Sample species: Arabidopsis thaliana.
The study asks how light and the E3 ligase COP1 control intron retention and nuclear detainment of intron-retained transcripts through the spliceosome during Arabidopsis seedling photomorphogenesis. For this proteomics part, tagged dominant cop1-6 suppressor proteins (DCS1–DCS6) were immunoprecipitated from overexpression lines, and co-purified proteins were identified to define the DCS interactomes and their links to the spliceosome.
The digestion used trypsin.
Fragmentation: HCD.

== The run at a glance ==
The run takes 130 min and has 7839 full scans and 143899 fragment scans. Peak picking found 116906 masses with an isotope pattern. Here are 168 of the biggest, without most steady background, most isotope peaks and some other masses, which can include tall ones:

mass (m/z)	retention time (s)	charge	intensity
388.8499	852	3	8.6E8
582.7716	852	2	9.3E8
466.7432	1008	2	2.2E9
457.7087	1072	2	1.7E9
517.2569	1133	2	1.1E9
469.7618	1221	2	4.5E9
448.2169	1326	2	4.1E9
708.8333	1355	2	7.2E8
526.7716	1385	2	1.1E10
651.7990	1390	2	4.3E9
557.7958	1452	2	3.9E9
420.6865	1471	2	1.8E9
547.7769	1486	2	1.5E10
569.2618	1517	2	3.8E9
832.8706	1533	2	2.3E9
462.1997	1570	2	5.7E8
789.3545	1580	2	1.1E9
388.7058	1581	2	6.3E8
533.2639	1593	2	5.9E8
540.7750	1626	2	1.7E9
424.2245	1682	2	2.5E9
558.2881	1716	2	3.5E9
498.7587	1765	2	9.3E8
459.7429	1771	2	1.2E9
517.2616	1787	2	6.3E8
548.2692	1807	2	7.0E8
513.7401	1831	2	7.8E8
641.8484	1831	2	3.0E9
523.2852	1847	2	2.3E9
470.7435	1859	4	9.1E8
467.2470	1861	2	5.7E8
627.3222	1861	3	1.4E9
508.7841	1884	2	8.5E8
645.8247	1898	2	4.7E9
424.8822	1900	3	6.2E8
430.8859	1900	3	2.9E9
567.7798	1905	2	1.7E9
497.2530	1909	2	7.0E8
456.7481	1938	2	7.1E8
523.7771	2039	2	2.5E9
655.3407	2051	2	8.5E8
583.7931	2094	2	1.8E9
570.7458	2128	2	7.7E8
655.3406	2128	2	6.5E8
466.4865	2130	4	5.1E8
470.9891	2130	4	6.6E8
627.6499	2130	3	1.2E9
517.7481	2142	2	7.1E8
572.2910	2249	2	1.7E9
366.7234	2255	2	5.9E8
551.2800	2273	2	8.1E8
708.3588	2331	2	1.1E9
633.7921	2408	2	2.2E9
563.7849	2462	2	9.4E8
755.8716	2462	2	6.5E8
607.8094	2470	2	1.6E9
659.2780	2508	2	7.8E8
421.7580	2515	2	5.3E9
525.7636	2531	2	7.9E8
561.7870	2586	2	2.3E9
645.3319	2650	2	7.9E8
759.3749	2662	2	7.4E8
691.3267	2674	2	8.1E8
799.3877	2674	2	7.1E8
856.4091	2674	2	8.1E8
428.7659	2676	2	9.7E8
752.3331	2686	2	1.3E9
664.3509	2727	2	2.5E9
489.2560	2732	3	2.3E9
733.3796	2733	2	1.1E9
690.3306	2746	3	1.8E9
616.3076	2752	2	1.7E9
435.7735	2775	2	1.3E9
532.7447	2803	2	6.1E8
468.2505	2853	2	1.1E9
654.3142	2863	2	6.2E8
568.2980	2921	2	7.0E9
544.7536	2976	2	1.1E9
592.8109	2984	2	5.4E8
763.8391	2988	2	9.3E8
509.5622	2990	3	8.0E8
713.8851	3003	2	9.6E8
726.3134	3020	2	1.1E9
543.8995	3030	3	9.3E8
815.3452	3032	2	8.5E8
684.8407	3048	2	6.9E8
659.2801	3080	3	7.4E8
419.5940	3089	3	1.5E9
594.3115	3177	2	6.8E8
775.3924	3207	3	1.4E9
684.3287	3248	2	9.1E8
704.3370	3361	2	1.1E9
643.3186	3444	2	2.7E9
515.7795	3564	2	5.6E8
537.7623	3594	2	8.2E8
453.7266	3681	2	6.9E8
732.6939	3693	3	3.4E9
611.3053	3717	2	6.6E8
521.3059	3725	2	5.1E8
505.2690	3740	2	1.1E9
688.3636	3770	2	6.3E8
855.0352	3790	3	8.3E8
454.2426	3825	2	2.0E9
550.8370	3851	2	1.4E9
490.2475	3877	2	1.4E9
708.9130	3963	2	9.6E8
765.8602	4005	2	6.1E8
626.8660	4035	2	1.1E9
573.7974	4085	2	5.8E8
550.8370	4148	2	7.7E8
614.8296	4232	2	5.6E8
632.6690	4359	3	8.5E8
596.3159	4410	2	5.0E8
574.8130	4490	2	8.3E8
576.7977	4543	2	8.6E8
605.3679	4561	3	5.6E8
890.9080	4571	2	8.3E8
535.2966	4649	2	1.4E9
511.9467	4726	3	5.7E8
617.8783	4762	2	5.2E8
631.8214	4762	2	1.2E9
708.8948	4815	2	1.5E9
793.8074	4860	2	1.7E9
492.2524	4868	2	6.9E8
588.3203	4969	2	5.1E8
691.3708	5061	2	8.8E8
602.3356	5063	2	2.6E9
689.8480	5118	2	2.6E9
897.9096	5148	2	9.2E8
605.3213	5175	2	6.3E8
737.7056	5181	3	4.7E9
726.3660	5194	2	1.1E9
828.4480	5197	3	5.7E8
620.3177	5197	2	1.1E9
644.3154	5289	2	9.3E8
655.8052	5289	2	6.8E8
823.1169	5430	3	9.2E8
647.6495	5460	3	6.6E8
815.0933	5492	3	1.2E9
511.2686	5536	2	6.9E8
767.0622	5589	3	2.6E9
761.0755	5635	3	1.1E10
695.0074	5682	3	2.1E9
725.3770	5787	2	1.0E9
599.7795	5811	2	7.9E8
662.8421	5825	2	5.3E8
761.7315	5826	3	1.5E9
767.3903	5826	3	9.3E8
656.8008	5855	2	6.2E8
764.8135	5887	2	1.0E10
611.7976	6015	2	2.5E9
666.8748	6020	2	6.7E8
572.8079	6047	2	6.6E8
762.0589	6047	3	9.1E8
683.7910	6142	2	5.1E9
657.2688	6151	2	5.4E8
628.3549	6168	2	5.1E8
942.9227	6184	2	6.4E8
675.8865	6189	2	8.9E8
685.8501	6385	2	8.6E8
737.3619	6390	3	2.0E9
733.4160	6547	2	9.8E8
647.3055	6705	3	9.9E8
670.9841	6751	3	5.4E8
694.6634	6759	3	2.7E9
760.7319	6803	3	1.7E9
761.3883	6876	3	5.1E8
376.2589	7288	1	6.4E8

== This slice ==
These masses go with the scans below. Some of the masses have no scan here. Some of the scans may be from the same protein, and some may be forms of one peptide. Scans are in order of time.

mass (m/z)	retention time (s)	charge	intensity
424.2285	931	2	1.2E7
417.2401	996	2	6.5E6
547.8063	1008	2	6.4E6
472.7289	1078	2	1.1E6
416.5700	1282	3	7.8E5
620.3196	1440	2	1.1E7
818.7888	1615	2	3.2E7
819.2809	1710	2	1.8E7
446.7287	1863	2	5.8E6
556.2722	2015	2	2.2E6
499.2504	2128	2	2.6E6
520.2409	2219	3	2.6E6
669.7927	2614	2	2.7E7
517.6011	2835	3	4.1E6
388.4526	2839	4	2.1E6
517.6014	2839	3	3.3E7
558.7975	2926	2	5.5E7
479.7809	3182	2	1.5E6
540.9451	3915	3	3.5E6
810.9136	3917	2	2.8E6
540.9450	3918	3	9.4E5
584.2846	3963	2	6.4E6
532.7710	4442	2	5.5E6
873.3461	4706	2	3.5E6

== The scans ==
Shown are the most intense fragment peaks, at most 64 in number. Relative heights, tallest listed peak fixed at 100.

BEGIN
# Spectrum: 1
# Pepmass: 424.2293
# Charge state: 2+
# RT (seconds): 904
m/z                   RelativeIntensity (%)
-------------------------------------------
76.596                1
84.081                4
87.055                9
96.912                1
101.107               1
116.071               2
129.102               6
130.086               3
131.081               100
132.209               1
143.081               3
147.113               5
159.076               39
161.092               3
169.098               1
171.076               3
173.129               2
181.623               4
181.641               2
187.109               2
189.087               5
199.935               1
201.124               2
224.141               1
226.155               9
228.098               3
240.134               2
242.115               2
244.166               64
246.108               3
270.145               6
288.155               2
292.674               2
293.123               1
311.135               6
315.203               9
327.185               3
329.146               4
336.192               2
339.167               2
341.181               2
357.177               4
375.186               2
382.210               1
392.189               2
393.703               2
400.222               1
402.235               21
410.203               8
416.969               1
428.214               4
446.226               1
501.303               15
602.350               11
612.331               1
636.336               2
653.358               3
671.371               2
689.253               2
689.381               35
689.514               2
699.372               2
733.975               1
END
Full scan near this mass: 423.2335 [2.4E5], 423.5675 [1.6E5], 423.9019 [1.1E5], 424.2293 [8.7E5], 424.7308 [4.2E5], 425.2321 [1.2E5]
Peak labels:
147.11 → y1
244.17 → y2
315.20 → y3
402.24 → y4
501.30 → y5
602.35 → y6
689.38 → y7
159.08 → b2
246.11 → b3
446.23 → b5
129.10 → y1-H2O
130.09 → y1-NH3
226.16 → y2-H2O
292.67 → y6-H2O++
671.37 → y7-H2O
336.19 → y7-H2O++
228.10 → b3-H2O
329.15 → b4-H2O
428.21 → b5-H2O
131.08 → a2
161.09 → int. ST-CO
169.10 → int. AP
171.08 → int. ST-H2O
173.13 → int. TV-CO
187.11 → int. VS
189.09 → int. ST
201.12 → int. TV
270.15 → int. STV-H2O
288.16 → int. STV
375.19 → int. STVS
84.08 → imm K-NH3
101.11 → imm K
Proposed peptide: SASTVSAPK [confident, 99%]
Protein: 3-oxoacyl-[acyl-carrier-protein] synthase I, chloroplastic (KAS1, P52410)

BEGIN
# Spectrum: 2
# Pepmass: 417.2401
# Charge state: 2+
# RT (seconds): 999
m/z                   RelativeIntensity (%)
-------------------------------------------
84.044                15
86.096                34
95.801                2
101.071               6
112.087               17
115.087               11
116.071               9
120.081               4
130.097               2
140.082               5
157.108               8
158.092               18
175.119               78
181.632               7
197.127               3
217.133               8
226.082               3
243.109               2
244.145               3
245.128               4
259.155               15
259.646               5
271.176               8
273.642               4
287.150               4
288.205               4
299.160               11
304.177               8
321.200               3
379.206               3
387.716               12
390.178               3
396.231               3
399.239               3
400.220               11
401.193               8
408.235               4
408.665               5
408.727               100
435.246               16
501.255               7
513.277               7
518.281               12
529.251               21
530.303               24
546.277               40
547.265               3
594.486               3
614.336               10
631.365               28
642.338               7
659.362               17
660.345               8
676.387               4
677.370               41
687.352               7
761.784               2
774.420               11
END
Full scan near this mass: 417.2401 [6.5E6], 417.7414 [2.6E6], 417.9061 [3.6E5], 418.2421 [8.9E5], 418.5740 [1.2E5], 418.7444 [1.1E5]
Peak labels:
175.12 → y1
288.21 → y2
530.30 → y5
677.37 → y6
304.18 → b2
546.28 → b5
273.64 → b5++
659.36 → b6
157.11 → y1-H2O
158.09 → y1-NH3
271.18 → y2-NH3
513.28 → y5-NH3
660.35 → y6-NH3
287.15 → b2-NH3
401.19 → b4-NH3
529.25 → b5-NH3
642.34 → b6-NH3
518.28 → a5
631.37 → a6
408.24 → precursor-H2O++
408.73 → precursor-NH3++
243.11 → int. GGQ
390.18 → int. FGGQ
84.04 → imm Q-NH3
86.10 → imm L/I
101.07 → imm Q
112.09 → imm R-NH3
120.08 → imm F
Proposed peptide: RFGGQIR [probable, 90%]
Protein: 3-oxoacyl-[acyl-carrier-protein] synthase I, chloroplastic (KAS1, P52410)

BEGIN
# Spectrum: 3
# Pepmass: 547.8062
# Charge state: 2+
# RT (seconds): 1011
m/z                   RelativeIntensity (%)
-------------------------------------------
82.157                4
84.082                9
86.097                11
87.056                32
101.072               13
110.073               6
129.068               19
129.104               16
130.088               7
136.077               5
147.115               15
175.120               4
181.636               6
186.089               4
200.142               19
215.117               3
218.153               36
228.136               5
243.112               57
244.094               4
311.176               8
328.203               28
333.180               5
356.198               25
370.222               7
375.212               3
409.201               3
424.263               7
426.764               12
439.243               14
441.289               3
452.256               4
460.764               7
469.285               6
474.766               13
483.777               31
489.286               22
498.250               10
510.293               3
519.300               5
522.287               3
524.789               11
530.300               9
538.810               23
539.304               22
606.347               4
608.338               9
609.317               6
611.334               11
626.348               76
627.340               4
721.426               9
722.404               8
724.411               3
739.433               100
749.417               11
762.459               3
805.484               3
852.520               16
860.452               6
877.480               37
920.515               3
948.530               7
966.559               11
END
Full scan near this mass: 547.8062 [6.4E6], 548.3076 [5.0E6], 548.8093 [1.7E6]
Peak labels:
175.12 → y1
626.35 → y5
739.43 → y6
370.22 → y6++
852.52 → y7
426.76 → y7++
966.56 → y8
243.11 → b2
356.20 → b3
469.29 → b4
920.52 → b8
460.76 → b8++
608.34 → y5-H2O
609.32 → y5-NH3
721.43 → y6-H2O
722.40 → y6-NH3
452.26 → b4-NH3
101.07 → a1
215.12 → a2
328.20 → a3
441.29 → a4
538.81 → precursor-H2O++
539.30 → precursor-NH3++
200.14 → int. NL-CO
228.14 → int. NL
84.08 → imm K-NH3
86.10 → imm L/I
87.06 → imm N
110.07 → imm H
Proposed peptide: QNLIEKGHR [confident, 98%]
Protein: 3-oxoacyl-[acyl-carrier-protein] synthase I, chloroplastic (KAS1, P52410)

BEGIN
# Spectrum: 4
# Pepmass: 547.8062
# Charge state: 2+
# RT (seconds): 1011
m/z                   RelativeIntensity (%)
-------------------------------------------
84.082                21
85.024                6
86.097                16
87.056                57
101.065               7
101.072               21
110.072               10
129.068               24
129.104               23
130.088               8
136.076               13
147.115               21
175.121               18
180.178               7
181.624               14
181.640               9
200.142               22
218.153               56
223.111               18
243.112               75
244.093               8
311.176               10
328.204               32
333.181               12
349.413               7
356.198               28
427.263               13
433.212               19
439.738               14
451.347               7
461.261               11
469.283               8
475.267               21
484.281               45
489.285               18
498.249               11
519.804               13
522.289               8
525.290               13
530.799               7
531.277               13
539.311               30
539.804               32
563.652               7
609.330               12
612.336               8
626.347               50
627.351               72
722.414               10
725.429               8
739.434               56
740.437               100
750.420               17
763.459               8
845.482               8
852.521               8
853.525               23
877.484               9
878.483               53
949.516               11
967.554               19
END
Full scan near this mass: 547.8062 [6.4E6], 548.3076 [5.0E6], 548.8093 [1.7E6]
The same precursor as scan 3 and at about the same time. Shared peaks include scan 3's b2, b3, b4, y1, y5, y6 and y7.
Peak labels:
175.12 → y1
626.35 → y5
739.43 → y6
852.52 → y7
243.11 → b2
356.20 → b3
469.28 → b4
722.41 → y6-NH3
475.27 → y8-NH3++
101.07 → a1
328.20 → a3
84.08 → imm K-NH3
86.10 → imm L/I
87.06 → imm N
110.07 → imm H
Proposed peptide: QNLIEKGHR [probable, 90%]
Protein: 3-oxoacyl-[acyl-carrier-protein] synthase I, chloroplastic (KAS1, P52410)

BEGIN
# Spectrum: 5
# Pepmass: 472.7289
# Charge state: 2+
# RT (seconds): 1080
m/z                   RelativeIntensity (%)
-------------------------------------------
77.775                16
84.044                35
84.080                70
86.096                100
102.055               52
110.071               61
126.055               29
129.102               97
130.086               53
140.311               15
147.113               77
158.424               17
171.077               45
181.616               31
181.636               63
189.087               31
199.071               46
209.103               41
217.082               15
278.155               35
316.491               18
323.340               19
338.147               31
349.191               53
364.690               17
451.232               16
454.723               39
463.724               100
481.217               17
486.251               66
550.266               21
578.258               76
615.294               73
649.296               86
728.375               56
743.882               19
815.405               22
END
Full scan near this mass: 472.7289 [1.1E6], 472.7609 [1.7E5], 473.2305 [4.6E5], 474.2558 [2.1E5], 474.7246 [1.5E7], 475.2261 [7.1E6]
Peak labels:
147.11 → y1
278.16 → y2
349.19 → y3
486.25 → y4
615.29 → y5
728.38 → y6
364.69 → y6++
815.41 → y7
217.08 → b2
129.10 → y1-H2O
130.09 → y1-NH3
199.07 → b2-H2O
578.26 → b5-H2O
649.30 → b6-H2O
102.06 → a1
189.09 → a2
463.72 → precursor-H2O++
209.10 → int. HA
338.15 → int. EHA
451.23 → int. LEHA
84.04 → imm E-H2O
84.08 → imm K-NH3
86.10 → imm L/I
110.07 → imm H
Proposed peptide: ESLEHAMK [confident, 99%]
Protein: 3-oxoacyl-[acyl-carrier-protein] synthase I, chloroplastic (KAS1, P52410)

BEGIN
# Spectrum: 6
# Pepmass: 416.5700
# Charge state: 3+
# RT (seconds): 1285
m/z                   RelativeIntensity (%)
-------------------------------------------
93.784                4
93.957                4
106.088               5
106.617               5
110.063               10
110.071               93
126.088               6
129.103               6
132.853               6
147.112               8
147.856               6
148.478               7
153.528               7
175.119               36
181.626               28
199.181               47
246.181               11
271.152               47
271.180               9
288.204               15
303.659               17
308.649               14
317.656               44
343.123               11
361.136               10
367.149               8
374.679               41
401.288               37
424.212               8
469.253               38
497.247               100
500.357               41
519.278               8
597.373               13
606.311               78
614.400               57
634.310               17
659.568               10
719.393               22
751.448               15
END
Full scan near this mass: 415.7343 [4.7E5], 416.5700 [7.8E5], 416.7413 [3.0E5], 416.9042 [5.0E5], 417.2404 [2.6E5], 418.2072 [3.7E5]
Peak labels:
175.12 → y1
288.20 → y2
401.29 → y3
500.36 → y4
614.40 → y5
271.15 → b2
497.25 → b4
634.31 → b5
317.66 → b5++
374.68 → b6++
424.21 → b7++
271.18 → y2-NH3
597.37 → y5-NH3
308.65 → b5-H2O++
469.25 → a4
606.31 → a5
110.07 → imm H
Proposed peptide: RNPEHNVLLR [confident, 99%]
Protein: Probable membrane metalloprotease ARASP2, chloroplastic (ARASP2, O23053)

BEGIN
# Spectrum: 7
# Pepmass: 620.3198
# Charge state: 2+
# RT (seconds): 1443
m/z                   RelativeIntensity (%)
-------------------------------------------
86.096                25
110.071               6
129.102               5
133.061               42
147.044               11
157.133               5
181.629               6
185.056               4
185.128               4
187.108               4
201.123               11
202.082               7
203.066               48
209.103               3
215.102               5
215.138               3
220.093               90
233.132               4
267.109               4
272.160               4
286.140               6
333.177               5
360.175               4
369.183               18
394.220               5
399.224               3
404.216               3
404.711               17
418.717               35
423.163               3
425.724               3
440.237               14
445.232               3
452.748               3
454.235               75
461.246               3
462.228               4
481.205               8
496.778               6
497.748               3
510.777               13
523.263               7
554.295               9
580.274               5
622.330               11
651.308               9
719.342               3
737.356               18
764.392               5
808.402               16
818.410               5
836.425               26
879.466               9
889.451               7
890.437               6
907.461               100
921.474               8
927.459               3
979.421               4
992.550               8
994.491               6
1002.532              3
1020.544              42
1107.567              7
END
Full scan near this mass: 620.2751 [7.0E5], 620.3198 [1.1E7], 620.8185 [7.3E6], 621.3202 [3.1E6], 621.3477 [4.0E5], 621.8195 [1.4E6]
Peak labels:
133.06 → y1
220.09 → y2
333.18 → y3
404.22 → y4
394.22 → b3
523.26 → b4
622.33 → b5
737.36 → b6
369.18 → b6++
836.43 → b7
418.72 → b7++
907.46 → b8
454.24 → b8++
1020.54 → b9
510.78 → b9++
554.30 → b10++
202.08 → y2-H2O
203.07 → y2-NH3
719.34 → b6-H2O
360.18 → b6-H2O++
818.41 → b7-H2O
889.45 → b8-H2O
890.44 → b8-NH3
445.23 → b8-H2O++
1002.53 → b9-H2O
879.47 → a8
992.55 → a9
157.13 → int. AI-CO
185.13 → int. AI
187.11 → int. VD-CO
201.12 → int. IS
215.10 → int. VD
267.11 → int. HE
272.16 → int. AIS
286.14 → int. DVA
399.22 → int. DVAI
481.21 → int. HEVD
86.10 → imm L/I
110.07 → imm H
Proposed peptide: KQHEVDVAISN [confident, 99%]
Protein: 3-oxoacyl-[acyl-carrier-protein] synthase I, chloroplastic (KAS1, P52410)

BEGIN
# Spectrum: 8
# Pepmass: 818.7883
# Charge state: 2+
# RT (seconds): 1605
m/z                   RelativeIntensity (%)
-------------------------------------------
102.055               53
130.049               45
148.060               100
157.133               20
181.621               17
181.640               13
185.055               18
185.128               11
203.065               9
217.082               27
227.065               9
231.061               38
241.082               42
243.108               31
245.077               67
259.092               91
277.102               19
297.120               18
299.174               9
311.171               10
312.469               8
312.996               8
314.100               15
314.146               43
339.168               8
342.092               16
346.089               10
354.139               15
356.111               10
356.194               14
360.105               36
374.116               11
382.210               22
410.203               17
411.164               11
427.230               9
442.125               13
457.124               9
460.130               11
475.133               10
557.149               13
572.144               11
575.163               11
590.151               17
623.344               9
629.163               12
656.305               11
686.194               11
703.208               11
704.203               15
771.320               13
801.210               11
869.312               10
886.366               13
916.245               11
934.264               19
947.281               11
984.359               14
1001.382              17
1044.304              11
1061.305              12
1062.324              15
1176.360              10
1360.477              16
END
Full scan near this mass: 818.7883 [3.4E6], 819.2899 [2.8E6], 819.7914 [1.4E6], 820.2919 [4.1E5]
Peak labels:
148.06 → y1
277.10 → y2
185.13 → b2
299.17 → b3
356.19 → b4
427.23 → b5
656.31 → b8
771.32 → b9
886.37 → b10
1001.38 → b11
1360.48 → b14
130.05 → y1-H2O
259.09 → y2-H2O
374.12 → y3-H2O
339.17 → b4-NH3
410.20 → b5-NH3
869.31 → b10-NH3
984.36 → b11-NH3
157.13 → a2
243.11 → int. NGA
342.09 → int. DDE-H2O
346.09 → int. DDD
360.11 → int. DDE
475.13 → int. DDDE
102.06 → imm E
Proposed peptide: ALNGAGGDDDDEDDEE [confident, 99%]
Protein: Large ribosomal subunit protein uL18z (RPL5A, Q8LBI1) (or a close relative)

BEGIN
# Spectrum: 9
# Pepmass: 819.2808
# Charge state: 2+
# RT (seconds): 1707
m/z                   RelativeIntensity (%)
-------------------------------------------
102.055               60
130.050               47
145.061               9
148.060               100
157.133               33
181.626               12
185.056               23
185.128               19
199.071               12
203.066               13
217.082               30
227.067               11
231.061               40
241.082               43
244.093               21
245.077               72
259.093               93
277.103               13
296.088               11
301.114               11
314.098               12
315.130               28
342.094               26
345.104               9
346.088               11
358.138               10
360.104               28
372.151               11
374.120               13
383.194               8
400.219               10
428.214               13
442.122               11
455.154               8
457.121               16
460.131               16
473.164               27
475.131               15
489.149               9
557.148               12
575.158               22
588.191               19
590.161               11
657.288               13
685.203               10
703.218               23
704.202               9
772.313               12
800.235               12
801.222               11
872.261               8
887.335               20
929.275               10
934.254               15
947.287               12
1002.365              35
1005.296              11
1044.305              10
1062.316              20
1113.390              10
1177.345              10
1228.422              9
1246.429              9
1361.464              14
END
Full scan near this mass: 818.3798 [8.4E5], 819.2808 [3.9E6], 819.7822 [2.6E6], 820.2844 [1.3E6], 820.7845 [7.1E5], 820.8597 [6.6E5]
Relative to scan 8, the neutral mass is about 0.98 Da heavier. The peaks in common include that scan's b2, y1 and y2. Moved by the same mass: scan 8's b5 to 428.21, b8 to 657.29, b9 to 772.31, b10 to 887.34, b11 to 1002.37.
Peak labels:
148.06 → y1
277.10 → y2
185.13 → b2
428.21 → b5
657.29 → b8
772.31 → b9
887.34 → b10
1002.37 → b11
1246.43 → b13
1361.46 → b14
130.05 → y1-H2O
259.09 → y2-H2O
374.12 → y3-H2O
489.15 → y4-H2O
1113.39 → b12-H2O
1228.42 → b13-H2O
157.13 → a2
400.22 → a5
244.09 → int. N(deam)GA
301.11 → int. N(deam)GAG
342.09 → int. DDE-H2O
345.10 → int. GGDD
346.09 → int. DDD
360.10 → int. DDE
475.13 → int. DDDE
102.06 → imm E
Proposed peptide: ALN(deam)GAGGDDDDEDDEE [probable, 95%]
Protein: Large ribosomal subunit protein uL18z (RPL5A, Q8LBI1) (or a close relative)

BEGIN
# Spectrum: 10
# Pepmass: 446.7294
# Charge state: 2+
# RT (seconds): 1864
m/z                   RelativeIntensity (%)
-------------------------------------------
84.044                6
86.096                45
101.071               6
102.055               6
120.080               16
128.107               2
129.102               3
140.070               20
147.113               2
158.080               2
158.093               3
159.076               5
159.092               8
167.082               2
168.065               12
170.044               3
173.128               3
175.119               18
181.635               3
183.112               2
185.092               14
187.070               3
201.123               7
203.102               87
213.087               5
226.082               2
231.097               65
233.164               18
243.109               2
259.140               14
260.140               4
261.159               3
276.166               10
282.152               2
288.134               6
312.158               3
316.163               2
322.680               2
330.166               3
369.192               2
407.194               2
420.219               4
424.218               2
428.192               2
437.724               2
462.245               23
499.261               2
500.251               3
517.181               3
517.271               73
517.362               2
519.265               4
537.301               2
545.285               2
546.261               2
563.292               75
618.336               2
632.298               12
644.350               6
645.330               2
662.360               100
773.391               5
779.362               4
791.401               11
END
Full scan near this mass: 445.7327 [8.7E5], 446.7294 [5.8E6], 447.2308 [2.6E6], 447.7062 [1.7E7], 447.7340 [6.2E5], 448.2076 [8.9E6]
Peak labels:
175.12 → y1
276.17 → y2
462.25 → y3
563.29 → y4
282.15 → y4++
662.36 → y5
791.40 → y6
231.10 → b2
330.17 → b3
158.09 → y1-NH3
259.14 → y2-NH3
545.29 → y4-H2O
546.26 → y4-NH3
644.35 → y5-H2O
645.33 → y5-NH3
322.68 → y5-H2O++
773.39 → y6-H2O
213.09 → b2-H2O
312.16 → b3-H2O
203.10 → a2
437.72 → precursor-H2O++
173.13 → int. VT-CO
183.11 → int. VT-H2O
201.12 → int. VT
260.14 → int. TW-CO
288.13 → int. TW
84.04 → imm E-H2O
102.06 → imm E
159.09 → imm W
Proposed peptide: TEVTWTR [confident, 99%]
Protein: Trafficking protein particle complex subunit (TRAPPC3, F4K1U5)

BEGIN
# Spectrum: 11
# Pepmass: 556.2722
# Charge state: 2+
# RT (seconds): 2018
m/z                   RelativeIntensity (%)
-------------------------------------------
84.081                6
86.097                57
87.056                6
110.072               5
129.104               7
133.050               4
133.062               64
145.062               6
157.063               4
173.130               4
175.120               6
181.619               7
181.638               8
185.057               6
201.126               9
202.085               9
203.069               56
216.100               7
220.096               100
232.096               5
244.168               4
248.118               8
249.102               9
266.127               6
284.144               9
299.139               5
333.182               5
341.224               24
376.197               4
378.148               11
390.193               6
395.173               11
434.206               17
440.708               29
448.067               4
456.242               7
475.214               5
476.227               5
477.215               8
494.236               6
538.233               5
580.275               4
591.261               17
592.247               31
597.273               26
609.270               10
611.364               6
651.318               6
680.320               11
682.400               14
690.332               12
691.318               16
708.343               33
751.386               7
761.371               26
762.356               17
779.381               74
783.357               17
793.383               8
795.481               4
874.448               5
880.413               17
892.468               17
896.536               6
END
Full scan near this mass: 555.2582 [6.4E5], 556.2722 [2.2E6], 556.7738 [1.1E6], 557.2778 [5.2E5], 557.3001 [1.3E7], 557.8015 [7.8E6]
Against scan 7, the neutral mass is about 128.10 Da lighter. Shared peaks include that scan's y1, y2 and y3. Moved by the same mass: that scan's b3 to 266.13 (b2 here), b4 to 395.17 (b3 here), b5 to 494.24 (b4 here), b6 to 609.27 (b5 here), b7 to 708.34 (b6 here).
Peak labels:
133.06 → y1
220.10 → y2
333.18 → y3
266.13 → b2
395.17 → b3
494.24 → b4
609.27 → b5
708.34 → b6
779.38 → b7
390.19 → b7++
892.47 → b8
202.09 → y2-H2O
203.07 → y2-NH3
248.12 → b2-H2O
249.10 → b2-NH3
378.15 → b3-NH3
476.23 → b4-H2O
477.22 → b4-NH3
591.26 → b5-H2O
592.25 → b5-NH3
690.33 → b6-H2O
691.32 → b6-NH3
761.37 → b7-H2O
762.36 → b7-NH3
874.45 → b8-H2O
751.39 → a7
173.13 → int. IS-CO
201.13 → int. IS
86.10 → imm L/I
87.06 → imm N
110.07 → imm H
Proposed peptide: QHEVDVAISN [confident, 99%]
Protein: 3-oxoacyl-[acyl-carrier-protein] synthase I, chloroplastic (KAS1, P52410)

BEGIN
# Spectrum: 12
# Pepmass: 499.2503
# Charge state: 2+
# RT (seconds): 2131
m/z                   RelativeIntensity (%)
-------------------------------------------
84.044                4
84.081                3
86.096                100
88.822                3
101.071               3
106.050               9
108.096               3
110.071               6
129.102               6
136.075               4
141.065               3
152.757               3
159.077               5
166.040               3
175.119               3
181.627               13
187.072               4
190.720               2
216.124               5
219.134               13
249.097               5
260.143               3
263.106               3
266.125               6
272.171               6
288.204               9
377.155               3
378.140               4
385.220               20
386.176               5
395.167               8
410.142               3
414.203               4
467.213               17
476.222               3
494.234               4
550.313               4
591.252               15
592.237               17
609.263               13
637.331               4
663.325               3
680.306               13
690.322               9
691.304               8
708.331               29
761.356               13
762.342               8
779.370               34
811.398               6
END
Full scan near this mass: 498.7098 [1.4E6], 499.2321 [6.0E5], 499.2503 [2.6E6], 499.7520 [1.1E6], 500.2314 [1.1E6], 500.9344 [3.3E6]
Against scan 11, this peptide measures about 114.04 Da lighter. Shared peaks include scan 11's b2, b3, b4, b5, b6 and b7. Shifted by that mass: that scan's y2 to 106.05 (y1 here), y3 to 219.13 (y2 here).
Peak labels:
106.05 → y1
219.13 → y2
266.13 → b2
395.17 → b3
494.23 → b4
609.26 → b5
708.33 → b6
779.37 → b7
249.10 → b2-NH3
377.16 → b3-H2O
378.14 → b3-NH3
476.22 → b4-H2O
591.25 → b5-H2O
592.24 → b5-NH3
690.32 → b6-H2O
691.30 → b6-NH3
761.36 → b7-H2O
762.34 → b7-NH3
101.07 → a1
84.04 → imm E-H2O
86.10 → imm L/I
110.07 → imm H
Proposed peptide: QHEVDVAIS [confident, 99%]
Protein: 3-oxoacyl-[acyl-carrier-protein] synthase I, chloroplastic (KAS1, P52410)

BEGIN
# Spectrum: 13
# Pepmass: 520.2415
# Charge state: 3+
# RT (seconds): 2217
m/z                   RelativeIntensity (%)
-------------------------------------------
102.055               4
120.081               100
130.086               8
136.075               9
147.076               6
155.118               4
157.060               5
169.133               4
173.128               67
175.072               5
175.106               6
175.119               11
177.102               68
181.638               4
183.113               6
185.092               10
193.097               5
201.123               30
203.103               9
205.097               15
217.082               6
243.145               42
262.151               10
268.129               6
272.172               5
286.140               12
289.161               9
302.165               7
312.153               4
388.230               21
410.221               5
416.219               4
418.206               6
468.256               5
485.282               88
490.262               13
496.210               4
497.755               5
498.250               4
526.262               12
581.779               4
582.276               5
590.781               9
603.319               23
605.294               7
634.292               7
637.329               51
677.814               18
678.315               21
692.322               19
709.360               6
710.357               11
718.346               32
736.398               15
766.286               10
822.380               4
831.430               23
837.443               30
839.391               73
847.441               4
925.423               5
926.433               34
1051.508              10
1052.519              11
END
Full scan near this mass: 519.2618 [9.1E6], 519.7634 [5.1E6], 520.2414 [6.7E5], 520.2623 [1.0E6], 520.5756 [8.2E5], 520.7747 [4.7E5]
Peak labels:
175.12 → y1
418.21 → y3
603.32 → y5
302.17 → y5++
718.35 → y6
831.43 → y7
416.22 → y7++
497.76 → y8++
1051.51 → y9
526.26 → y9++
590.78 → y10++
634.29 → y11++
677.81 → y12++
205.10 → b2
581.78 → y10-H2O++
582.28 → y10-NH3++
177.10 → a2
286.14 → int. IDG
102.06 → imm E
120.08 → imm F
136.08 → imm Y
678.32 → y12++ isotope
1052.52 → y9 isotope
Proposed peptide: GFSSEGYIDGKNER [confident, 99%]
Protein: 3-oxoacyl-[acyl-carrier-protein] synthase I, chloroplastic (KAS1, P52410)

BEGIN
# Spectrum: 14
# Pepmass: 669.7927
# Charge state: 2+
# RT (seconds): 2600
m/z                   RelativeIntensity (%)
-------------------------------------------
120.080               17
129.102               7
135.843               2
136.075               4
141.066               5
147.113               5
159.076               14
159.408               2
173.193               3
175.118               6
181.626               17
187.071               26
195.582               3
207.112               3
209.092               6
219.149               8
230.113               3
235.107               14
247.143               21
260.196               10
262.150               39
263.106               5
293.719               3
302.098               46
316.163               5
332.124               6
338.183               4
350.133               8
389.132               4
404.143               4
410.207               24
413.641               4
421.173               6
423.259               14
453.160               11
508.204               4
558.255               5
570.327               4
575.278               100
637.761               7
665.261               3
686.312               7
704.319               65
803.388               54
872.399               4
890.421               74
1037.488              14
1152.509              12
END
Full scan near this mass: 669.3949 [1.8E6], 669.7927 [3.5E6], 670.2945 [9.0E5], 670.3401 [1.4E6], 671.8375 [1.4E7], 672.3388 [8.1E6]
Peak labels:
175.12 → y1
262.15 → y2
575.28 → y5
704.32 → y6
803.39 → y7
890.42 → y8
1037.49 → y9
1152.51 → y10
187.07 → b2
302.10 → b3
558.26 → y5-NH3
686.31 → y6-H2O
159.08 → a2
207.11 → int. FS-CO
235.11 → int. FS
332.12 → int. DFS-H2O
350.13 → int. DFS
120.08 → imm F
Proposed peptide: GEDFSVEPTDSR [confident, 99%]
Protein: Large ribosomal subunit protein uL18z (RPL5A, Q8LBI1) (or a close relative)

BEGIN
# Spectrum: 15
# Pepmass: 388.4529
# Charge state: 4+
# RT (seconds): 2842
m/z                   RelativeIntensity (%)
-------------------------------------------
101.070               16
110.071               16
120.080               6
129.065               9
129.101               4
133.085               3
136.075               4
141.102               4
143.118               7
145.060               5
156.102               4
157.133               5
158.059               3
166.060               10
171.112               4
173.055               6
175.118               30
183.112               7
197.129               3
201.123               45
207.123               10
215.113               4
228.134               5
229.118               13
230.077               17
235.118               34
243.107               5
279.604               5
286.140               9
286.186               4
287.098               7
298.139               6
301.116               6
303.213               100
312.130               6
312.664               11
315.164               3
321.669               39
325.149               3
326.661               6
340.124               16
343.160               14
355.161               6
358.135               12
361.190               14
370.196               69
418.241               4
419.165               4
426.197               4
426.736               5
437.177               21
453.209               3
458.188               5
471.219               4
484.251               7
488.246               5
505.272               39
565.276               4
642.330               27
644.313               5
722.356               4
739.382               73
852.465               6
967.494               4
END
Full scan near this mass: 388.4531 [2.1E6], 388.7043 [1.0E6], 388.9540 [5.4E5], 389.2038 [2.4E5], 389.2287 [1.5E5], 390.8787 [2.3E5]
Peak labels:
175.12 → y1
303.21 → y2
418.24 → y3
505.27 → y4
642.33 → y5
321.67 → y5++
739.38 → y6
370.20 → y6++
852.47 → y7
426.74 → y7++
967.49 → y8
484.25 → y8++
129.07 → b2
471.22 → b6
286.19 → y2-NH3
488.25 → y4-NH3
312.66 → y5-H2O++
722.36 → y6-NH3
361.19 → y6-H2O++
453.21 → b6-H2O
101.07 → a2
143.12 → int. GL-CO
145.06 → int. DG-CO
171.11 → int. GL
173.06 → int. DG
201.12 → int. LD-CO
207.12 → int. PH-CO
228.13 → int. GGL
229.12 → int. LD
230.08 → int. DGG
235.12 → int. PH
286.14 → int. LDG
340.12 → int. HSD
343.16 → int. LDGG
437.18 → int. PHSD
110.07 → imm H
Proposed peptide: GALDGGLDIPHSDKR [confident, 99%]
Protein: Large ribosomal subunit protein uL18z (RPL5A, Q8LBI1) (or a close relative)

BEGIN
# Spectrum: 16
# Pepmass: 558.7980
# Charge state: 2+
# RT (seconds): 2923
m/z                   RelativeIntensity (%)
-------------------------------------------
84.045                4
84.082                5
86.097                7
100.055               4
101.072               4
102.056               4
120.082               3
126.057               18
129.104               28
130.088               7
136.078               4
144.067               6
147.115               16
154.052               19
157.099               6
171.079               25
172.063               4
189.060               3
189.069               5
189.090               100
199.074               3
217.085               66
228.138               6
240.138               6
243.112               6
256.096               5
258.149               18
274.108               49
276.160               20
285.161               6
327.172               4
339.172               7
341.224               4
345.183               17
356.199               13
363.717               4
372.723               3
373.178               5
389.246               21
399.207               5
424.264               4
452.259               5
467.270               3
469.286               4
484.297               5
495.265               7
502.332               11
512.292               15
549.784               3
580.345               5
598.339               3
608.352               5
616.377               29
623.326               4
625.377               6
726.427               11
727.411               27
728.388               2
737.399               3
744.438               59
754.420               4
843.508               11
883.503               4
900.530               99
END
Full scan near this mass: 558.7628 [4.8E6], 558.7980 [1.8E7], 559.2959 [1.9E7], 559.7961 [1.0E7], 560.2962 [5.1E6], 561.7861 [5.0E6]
Peak labels:
147.12 → y1
276.16 → y2
389.25 → y3
502.33 → y4
616.38 → y5
744.44 → y6
372.72 → y6++
843.51 → y7
900.53 → y8
217.09 → b2
274.11 → b3
373.18 → b4
129.10 → y1-H2O
130.09 → y1-NH3
258.15 → y2-H2O
726.43 → y6-H2O
727.41 → y6-NH3
363.72 → y6-H2O++
883.50 → y8-NH3
199.07 → b2-H2O
256.10 → b3-H2O
189.09 → a2
345.18 → a4
157.10 → int. GV
228.14 → int. VQ
243.11 → int. QN
285.16 → int. GVQ
341.22 → int. NLI
356.20 → int. QNL
399.21 → int. GVQN
469.29 → int. QNLI
84.05 → imm E-H2O
84.08 → imm K-NH3
86.10 → imm L/I
101.07 → imm Q
102.06 → imm E
Proposed peptide: SEGVQNLIEK [confident, 99%]
Protein: 3-oxoacyl-[acyl-carrier-protein] synthase I, chloroplastic (KAS1, P52410)

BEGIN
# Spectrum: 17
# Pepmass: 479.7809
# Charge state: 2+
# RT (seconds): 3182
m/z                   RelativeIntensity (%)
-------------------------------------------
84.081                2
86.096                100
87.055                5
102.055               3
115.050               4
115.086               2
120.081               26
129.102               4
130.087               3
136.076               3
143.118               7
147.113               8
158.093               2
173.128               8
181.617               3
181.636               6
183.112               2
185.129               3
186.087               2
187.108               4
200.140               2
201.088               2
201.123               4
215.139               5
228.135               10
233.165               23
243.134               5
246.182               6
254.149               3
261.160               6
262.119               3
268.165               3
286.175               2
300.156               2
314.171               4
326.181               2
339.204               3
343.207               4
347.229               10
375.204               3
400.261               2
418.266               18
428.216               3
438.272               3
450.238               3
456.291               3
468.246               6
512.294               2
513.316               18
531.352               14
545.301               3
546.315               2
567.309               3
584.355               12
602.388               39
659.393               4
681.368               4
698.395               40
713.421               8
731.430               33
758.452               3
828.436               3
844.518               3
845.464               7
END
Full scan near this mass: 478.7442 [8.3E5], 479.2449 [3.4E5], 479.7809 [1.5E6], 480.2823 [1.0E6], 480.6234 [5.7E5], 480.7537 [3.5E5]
Peak labels:
147.11 → y1
246.18 → y2
347.23 → y3
418.27 → y4
531.35 → y5
602.39 → y6
731.43 → y7
844.52 → y8
115.05 → b2
228.14 → b3
428.22 → b5
129.10 → y1-H2O
130.09 → y1-NH3
713.42 → y7-H2O
87.06 → a2
200.14 → a3
173.13 → int. TV-CO
183.11 → int. TV-H2O
185.13 → int. AI
201.09 → int. EA
201.12 → int. TV
215.14 → int. LE-CO
243.13 → int. LE
268.17 → int. IAT-H2O
286.18 → int. IAT
300.16 → int. GLE
314.17 → int. LEA
84.08 → imm K-NH3
86.10 → imm L/I
102.06 → imm E
Proposed peptide: GGLEAIATVK [confident, 99%]
Protein: 3-oxoacyl-[acyl-carrier-protein] synthase I, chloroplastic (KAS1, P52410)

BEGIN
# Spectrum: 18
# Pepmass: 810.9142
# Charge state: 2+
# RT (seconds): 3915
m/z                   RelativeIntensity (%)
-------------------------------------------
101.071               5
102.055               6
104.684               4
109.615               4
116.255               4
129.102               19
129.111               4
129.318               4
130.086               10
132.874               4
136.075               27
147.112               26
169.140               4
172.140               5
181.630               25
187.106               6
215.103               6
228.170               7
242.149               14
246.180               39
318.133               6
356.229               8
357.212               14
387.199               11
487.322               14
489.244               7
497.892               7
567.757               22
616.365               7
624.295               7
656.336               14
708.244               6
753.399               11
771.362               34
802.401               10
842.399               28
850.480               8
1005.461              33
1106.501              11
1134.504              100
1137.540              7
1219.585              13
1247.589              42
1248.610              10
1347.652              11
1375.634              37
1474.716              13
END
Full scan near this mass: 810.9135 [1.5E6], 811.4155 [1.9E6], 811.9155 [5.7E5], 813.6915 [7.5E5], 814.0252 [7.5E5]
Peak labels:
147.11 → y1
246.18 → y2
487.32 → y4
616.37 → y5
1137.54 → y10
753.40 → y13++
215.10 → b2
656.34 → b6
771.36 → b7
842.40 → b8
1005.46 → b9
1134.50 → b10
567.76 → b10++
1247.59 → b11
624.30 → b11++
1375.63 → b12
1474.72 → b13
129.10 → y1-H2O
130.09 → y1-NH3
228.17 → y2-H2O
356.23 → y3-H2O
357.21 → y3-NH3
187.11 → a2
1106.50 → a10
1219.59 → a11
1347.65 → a12
802.40 → precursor-NH3++
242.15 → int. LQ
101.07 → imm Q
102.06 → imm E
136.08 → imm Y
Proposed peptide: DVLRGDDAYELQVK [confident, 99%]
Protein: Trafficking protein particle complex subunit (TRAPPC3, F4K1U5)

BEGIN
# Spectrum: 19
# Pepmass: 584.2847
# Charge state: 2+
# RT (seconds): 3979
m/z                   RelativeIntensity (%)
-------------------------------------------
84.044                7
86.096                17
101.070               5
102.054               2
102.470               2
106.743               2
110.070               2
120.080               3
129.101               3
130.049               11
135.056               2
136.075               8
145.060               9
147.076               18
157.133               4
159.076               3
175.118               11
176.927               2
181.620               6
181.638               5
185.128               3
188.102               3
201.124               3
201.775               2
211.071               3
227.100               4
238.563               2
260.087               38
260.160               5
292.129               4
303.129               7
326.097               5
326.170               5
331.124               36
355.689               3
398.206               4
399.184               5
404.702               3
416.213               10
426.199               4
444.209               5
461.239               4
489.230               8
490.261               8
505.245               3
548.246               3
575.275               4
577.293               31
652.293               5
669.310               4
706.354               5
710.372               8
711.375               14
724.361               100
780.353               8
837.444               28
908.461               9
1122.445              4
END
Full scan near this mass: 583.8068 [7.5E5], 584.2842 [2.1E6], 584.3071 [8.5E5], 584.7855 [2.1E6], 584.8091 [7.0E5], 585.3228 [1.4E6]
Peak labels:
175.12 → y1
490.26 → y4
577.29 → y5
724.36 → y6
837.44 → y7
145.06 → b2
260.09 → b3
331.12 → b4
444.21 → b5
706.35 → y6-H2O
426.20 → b5-H2O
303.13 → a4
416.21 → a5
575.28 → precursor-H2O++
157.13 → int. AI-CO
185.13 → int. AI
201.12 → int. SI
86.10 → imm L/I
120.08 → imm F
Proposed peptide: SGDAIFSSIDR [confident, 99%]
Protein: Trafficking protein particle complex subunit (TRAPPC3, F4K1U5)

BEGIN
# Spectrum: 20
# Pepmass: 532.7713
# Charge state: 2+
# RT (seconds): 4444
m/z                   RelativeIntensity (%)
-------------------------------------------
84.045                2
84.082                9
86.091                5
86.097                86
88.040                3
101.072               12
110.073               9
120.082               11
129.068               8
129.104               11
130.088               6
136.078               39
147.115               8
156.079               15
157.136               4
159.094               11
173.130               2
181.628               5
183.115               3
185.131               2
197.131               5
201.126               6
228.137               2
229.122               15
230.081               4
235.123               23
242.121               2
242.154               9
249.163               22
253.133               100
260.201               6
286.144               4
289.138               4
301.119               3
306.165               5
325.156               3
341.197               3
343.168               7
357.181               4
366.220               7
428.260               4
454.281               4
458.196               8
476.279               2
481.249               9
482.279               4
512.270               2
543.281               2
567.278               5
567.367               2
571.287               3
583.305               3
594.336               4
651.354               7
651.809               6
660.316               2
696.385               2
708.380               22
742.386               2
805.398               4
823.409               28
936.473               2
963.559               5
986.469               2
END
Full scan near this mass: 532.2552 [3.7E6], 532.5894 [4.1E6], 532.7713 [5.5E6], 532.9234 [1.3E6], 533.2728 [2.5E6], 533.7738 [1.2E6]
Against scan 15, the neutral mass is about 486.25 Da lighter. Recurring here: that scan's b2. Moved by the same mass: that scan's y5 to 156.08 (y1 here), y6 to 253.13 (y2 here), y7 to 366.22 (y3 here), y8 to 481.25 (y4 here).
Peak labels:
156.08 → y1
253.13 → y2
366.22 → y3
481.25 → y4
594.34 → y5
651.35 → y6
708.38 → y7
823.41 → y8
129.07 → b2
242.15 → b3
357.18 → b4
235.12 → y2-H2O
805.40 → y8-H2O
101.07 → a2
157.14 → int. AL-CO
185.13 → int. AL
201.13 → int. LD-CO
228.14 → int. GGL
229.12 → int. LD
230.08 → int. DGG
286.14 → int. LDG
343.17 → int. LDGG
86.10 → imm L/I
88.04 → imm D
110.07 → imm H
Proposed peptide: GALDGGLDIPH [confident, 99%]
Protein: Large ribosomal subunit protein uL18z (RPL5A, Q8LBI1) (or a close relative)

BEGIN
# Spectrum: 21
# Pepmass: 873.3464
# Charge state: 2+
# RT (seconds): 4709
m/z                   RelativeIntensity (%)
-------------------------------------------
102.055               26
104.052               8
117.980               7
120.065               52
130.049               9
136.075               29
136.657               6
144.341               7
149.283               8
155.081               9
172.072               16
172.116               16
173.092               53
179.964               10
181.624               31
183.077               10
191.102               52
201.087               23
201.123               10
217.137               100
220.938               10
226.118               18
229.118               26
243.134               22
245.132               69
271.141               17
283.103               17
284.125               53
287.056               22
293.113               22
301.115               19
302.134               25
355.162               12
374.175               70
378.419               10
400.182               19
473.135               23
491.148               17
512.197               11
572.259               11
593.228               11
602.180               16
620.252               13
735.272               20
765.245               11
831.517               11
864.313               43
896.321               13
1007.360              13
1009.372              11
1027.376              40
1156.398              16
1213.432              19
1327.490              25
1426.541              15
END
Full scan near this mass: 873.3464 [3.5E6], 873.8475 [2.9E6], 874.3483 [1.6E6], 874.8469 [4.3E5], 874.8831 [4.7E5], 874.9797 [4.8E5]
Peak labels:
120.07 → y1
191.10 → y2
245.13 → b2
374.18 → b3
620.25 → b5
735.27 → b6
864.31 → b7
1027.38 → b8
1156.40 → b9
1213.43 → b10
1327.49 → b11
1426.54 → b12
102.06 → y1-H2O
173.09 → y2-H2O
302.13 → y3-H2O
572.26 → y6-H2O
1009.37 → b8-H2O
217.14 → a2
172.07 → int. GN
183.08 → int. EA-H2O
201.09 → int. EA
201.12 → int. VE-CO
229.12 → int. VE
243.13 → int. LE
271.14 → int. GNV
283.10 → int. EGN-H2O
293.11 → int. EY
301.12 → int. EGN
400.18 → int. EGNV
491.15 → int. EMDD
104.05 → imm M
136.08 → imm Y
Proposed peptide: MLEMDDEYEGNVEAT [confident, 99%]
Protein: Large ribosomal subunit protein uL18z (RPL5A, Q8LBI1) (or a close relative)

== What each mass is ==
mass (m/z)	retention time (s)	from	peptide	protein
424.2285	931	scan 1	SASTVSAPK	KAS1
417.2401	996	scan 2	RFGGQIR	KAS1
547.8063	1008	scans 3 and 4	QNLIEKGHR	KAS1
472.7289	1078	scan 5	ESLEHAMK	KAS1
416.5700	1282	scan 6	RNPEHNVLLR	ARASP2
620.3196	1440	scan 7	KQHEVDVAISN	KAS1
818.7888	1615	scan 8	ALNGAGGDDDDEDDEE	RPL5A (or a close relative)
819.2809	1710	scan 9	ALN(deam)GAGGDDDDEDDEE	RPL5A (or a close relative)
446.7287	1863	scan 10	TEVTWTR	TRAPPC3
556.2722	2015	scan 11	QHEVDVAISN	KAS1
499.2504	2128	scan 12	QHEVDVAIS	KAS1
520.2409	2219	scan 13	GFSSEGYIDGKNER	KAS1
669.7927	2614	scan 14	GEDFSVEPTDSR	RPL5A (or a close relative)
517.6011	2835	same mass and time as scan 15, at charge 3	GALDGGLDIPHSDKR	RPL5A (or a close relative)
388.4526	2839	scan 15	GALDGGLDIPHSDKR	RPL5A (or a close relative)
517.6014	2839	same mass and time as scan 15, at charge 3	GALDGGLDIPHSDKR	RPL5A (or a close relative)
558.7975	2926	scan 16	SEGVQNLIEK	KAS1
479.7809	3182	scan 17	GGLEAIATVK	KAS1
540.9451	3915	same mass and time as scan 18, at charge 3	DVLRGDDAYELQVK	TRAPPC3
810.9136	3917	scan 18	DVLRGDDAYELQVK	TRAPPC3
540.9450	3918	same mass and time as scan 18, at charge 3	DVLRGDDAYELQVK	TRAPPC3
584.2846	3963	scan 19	SGDAIFSSIDR	TRAPPC3
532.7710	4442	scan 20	GALDGGLDIPH	RPL5A (or a close relative)
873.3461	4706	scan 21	MLEMDDEYEGNVEAT	RPL5A (or a close relative)

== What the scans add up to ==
- Scans 1, 2, 3, 4, 5, 7, 11, 12, 13, 16 and 17: 10 peptides of 3-oxoacyl-[acyl-carrier-protein] synthase I, chloroplastic (KAS1, P52410). These scans cover residues 46-54, 106-126, 176-188, 302-309, 406-415 and 445-455 of its 473 residues.
- Scans 8, 9, 14, 15, 20 and 21: 5 peptides of Large ribosomal subunit protein uL18z (RPL5A, Q8LBI1). These scans cover residues 112-138, 164-178 and 286-301 of its 301 residues. Each could also come from a close relative.
- Scans 10, 18 and 19: 3 peptides of Trafficking protein particle complex subunit (TRAPPC3, F4K1U5). These scans cover residues 8-18 and 164-184 of its 199 residues.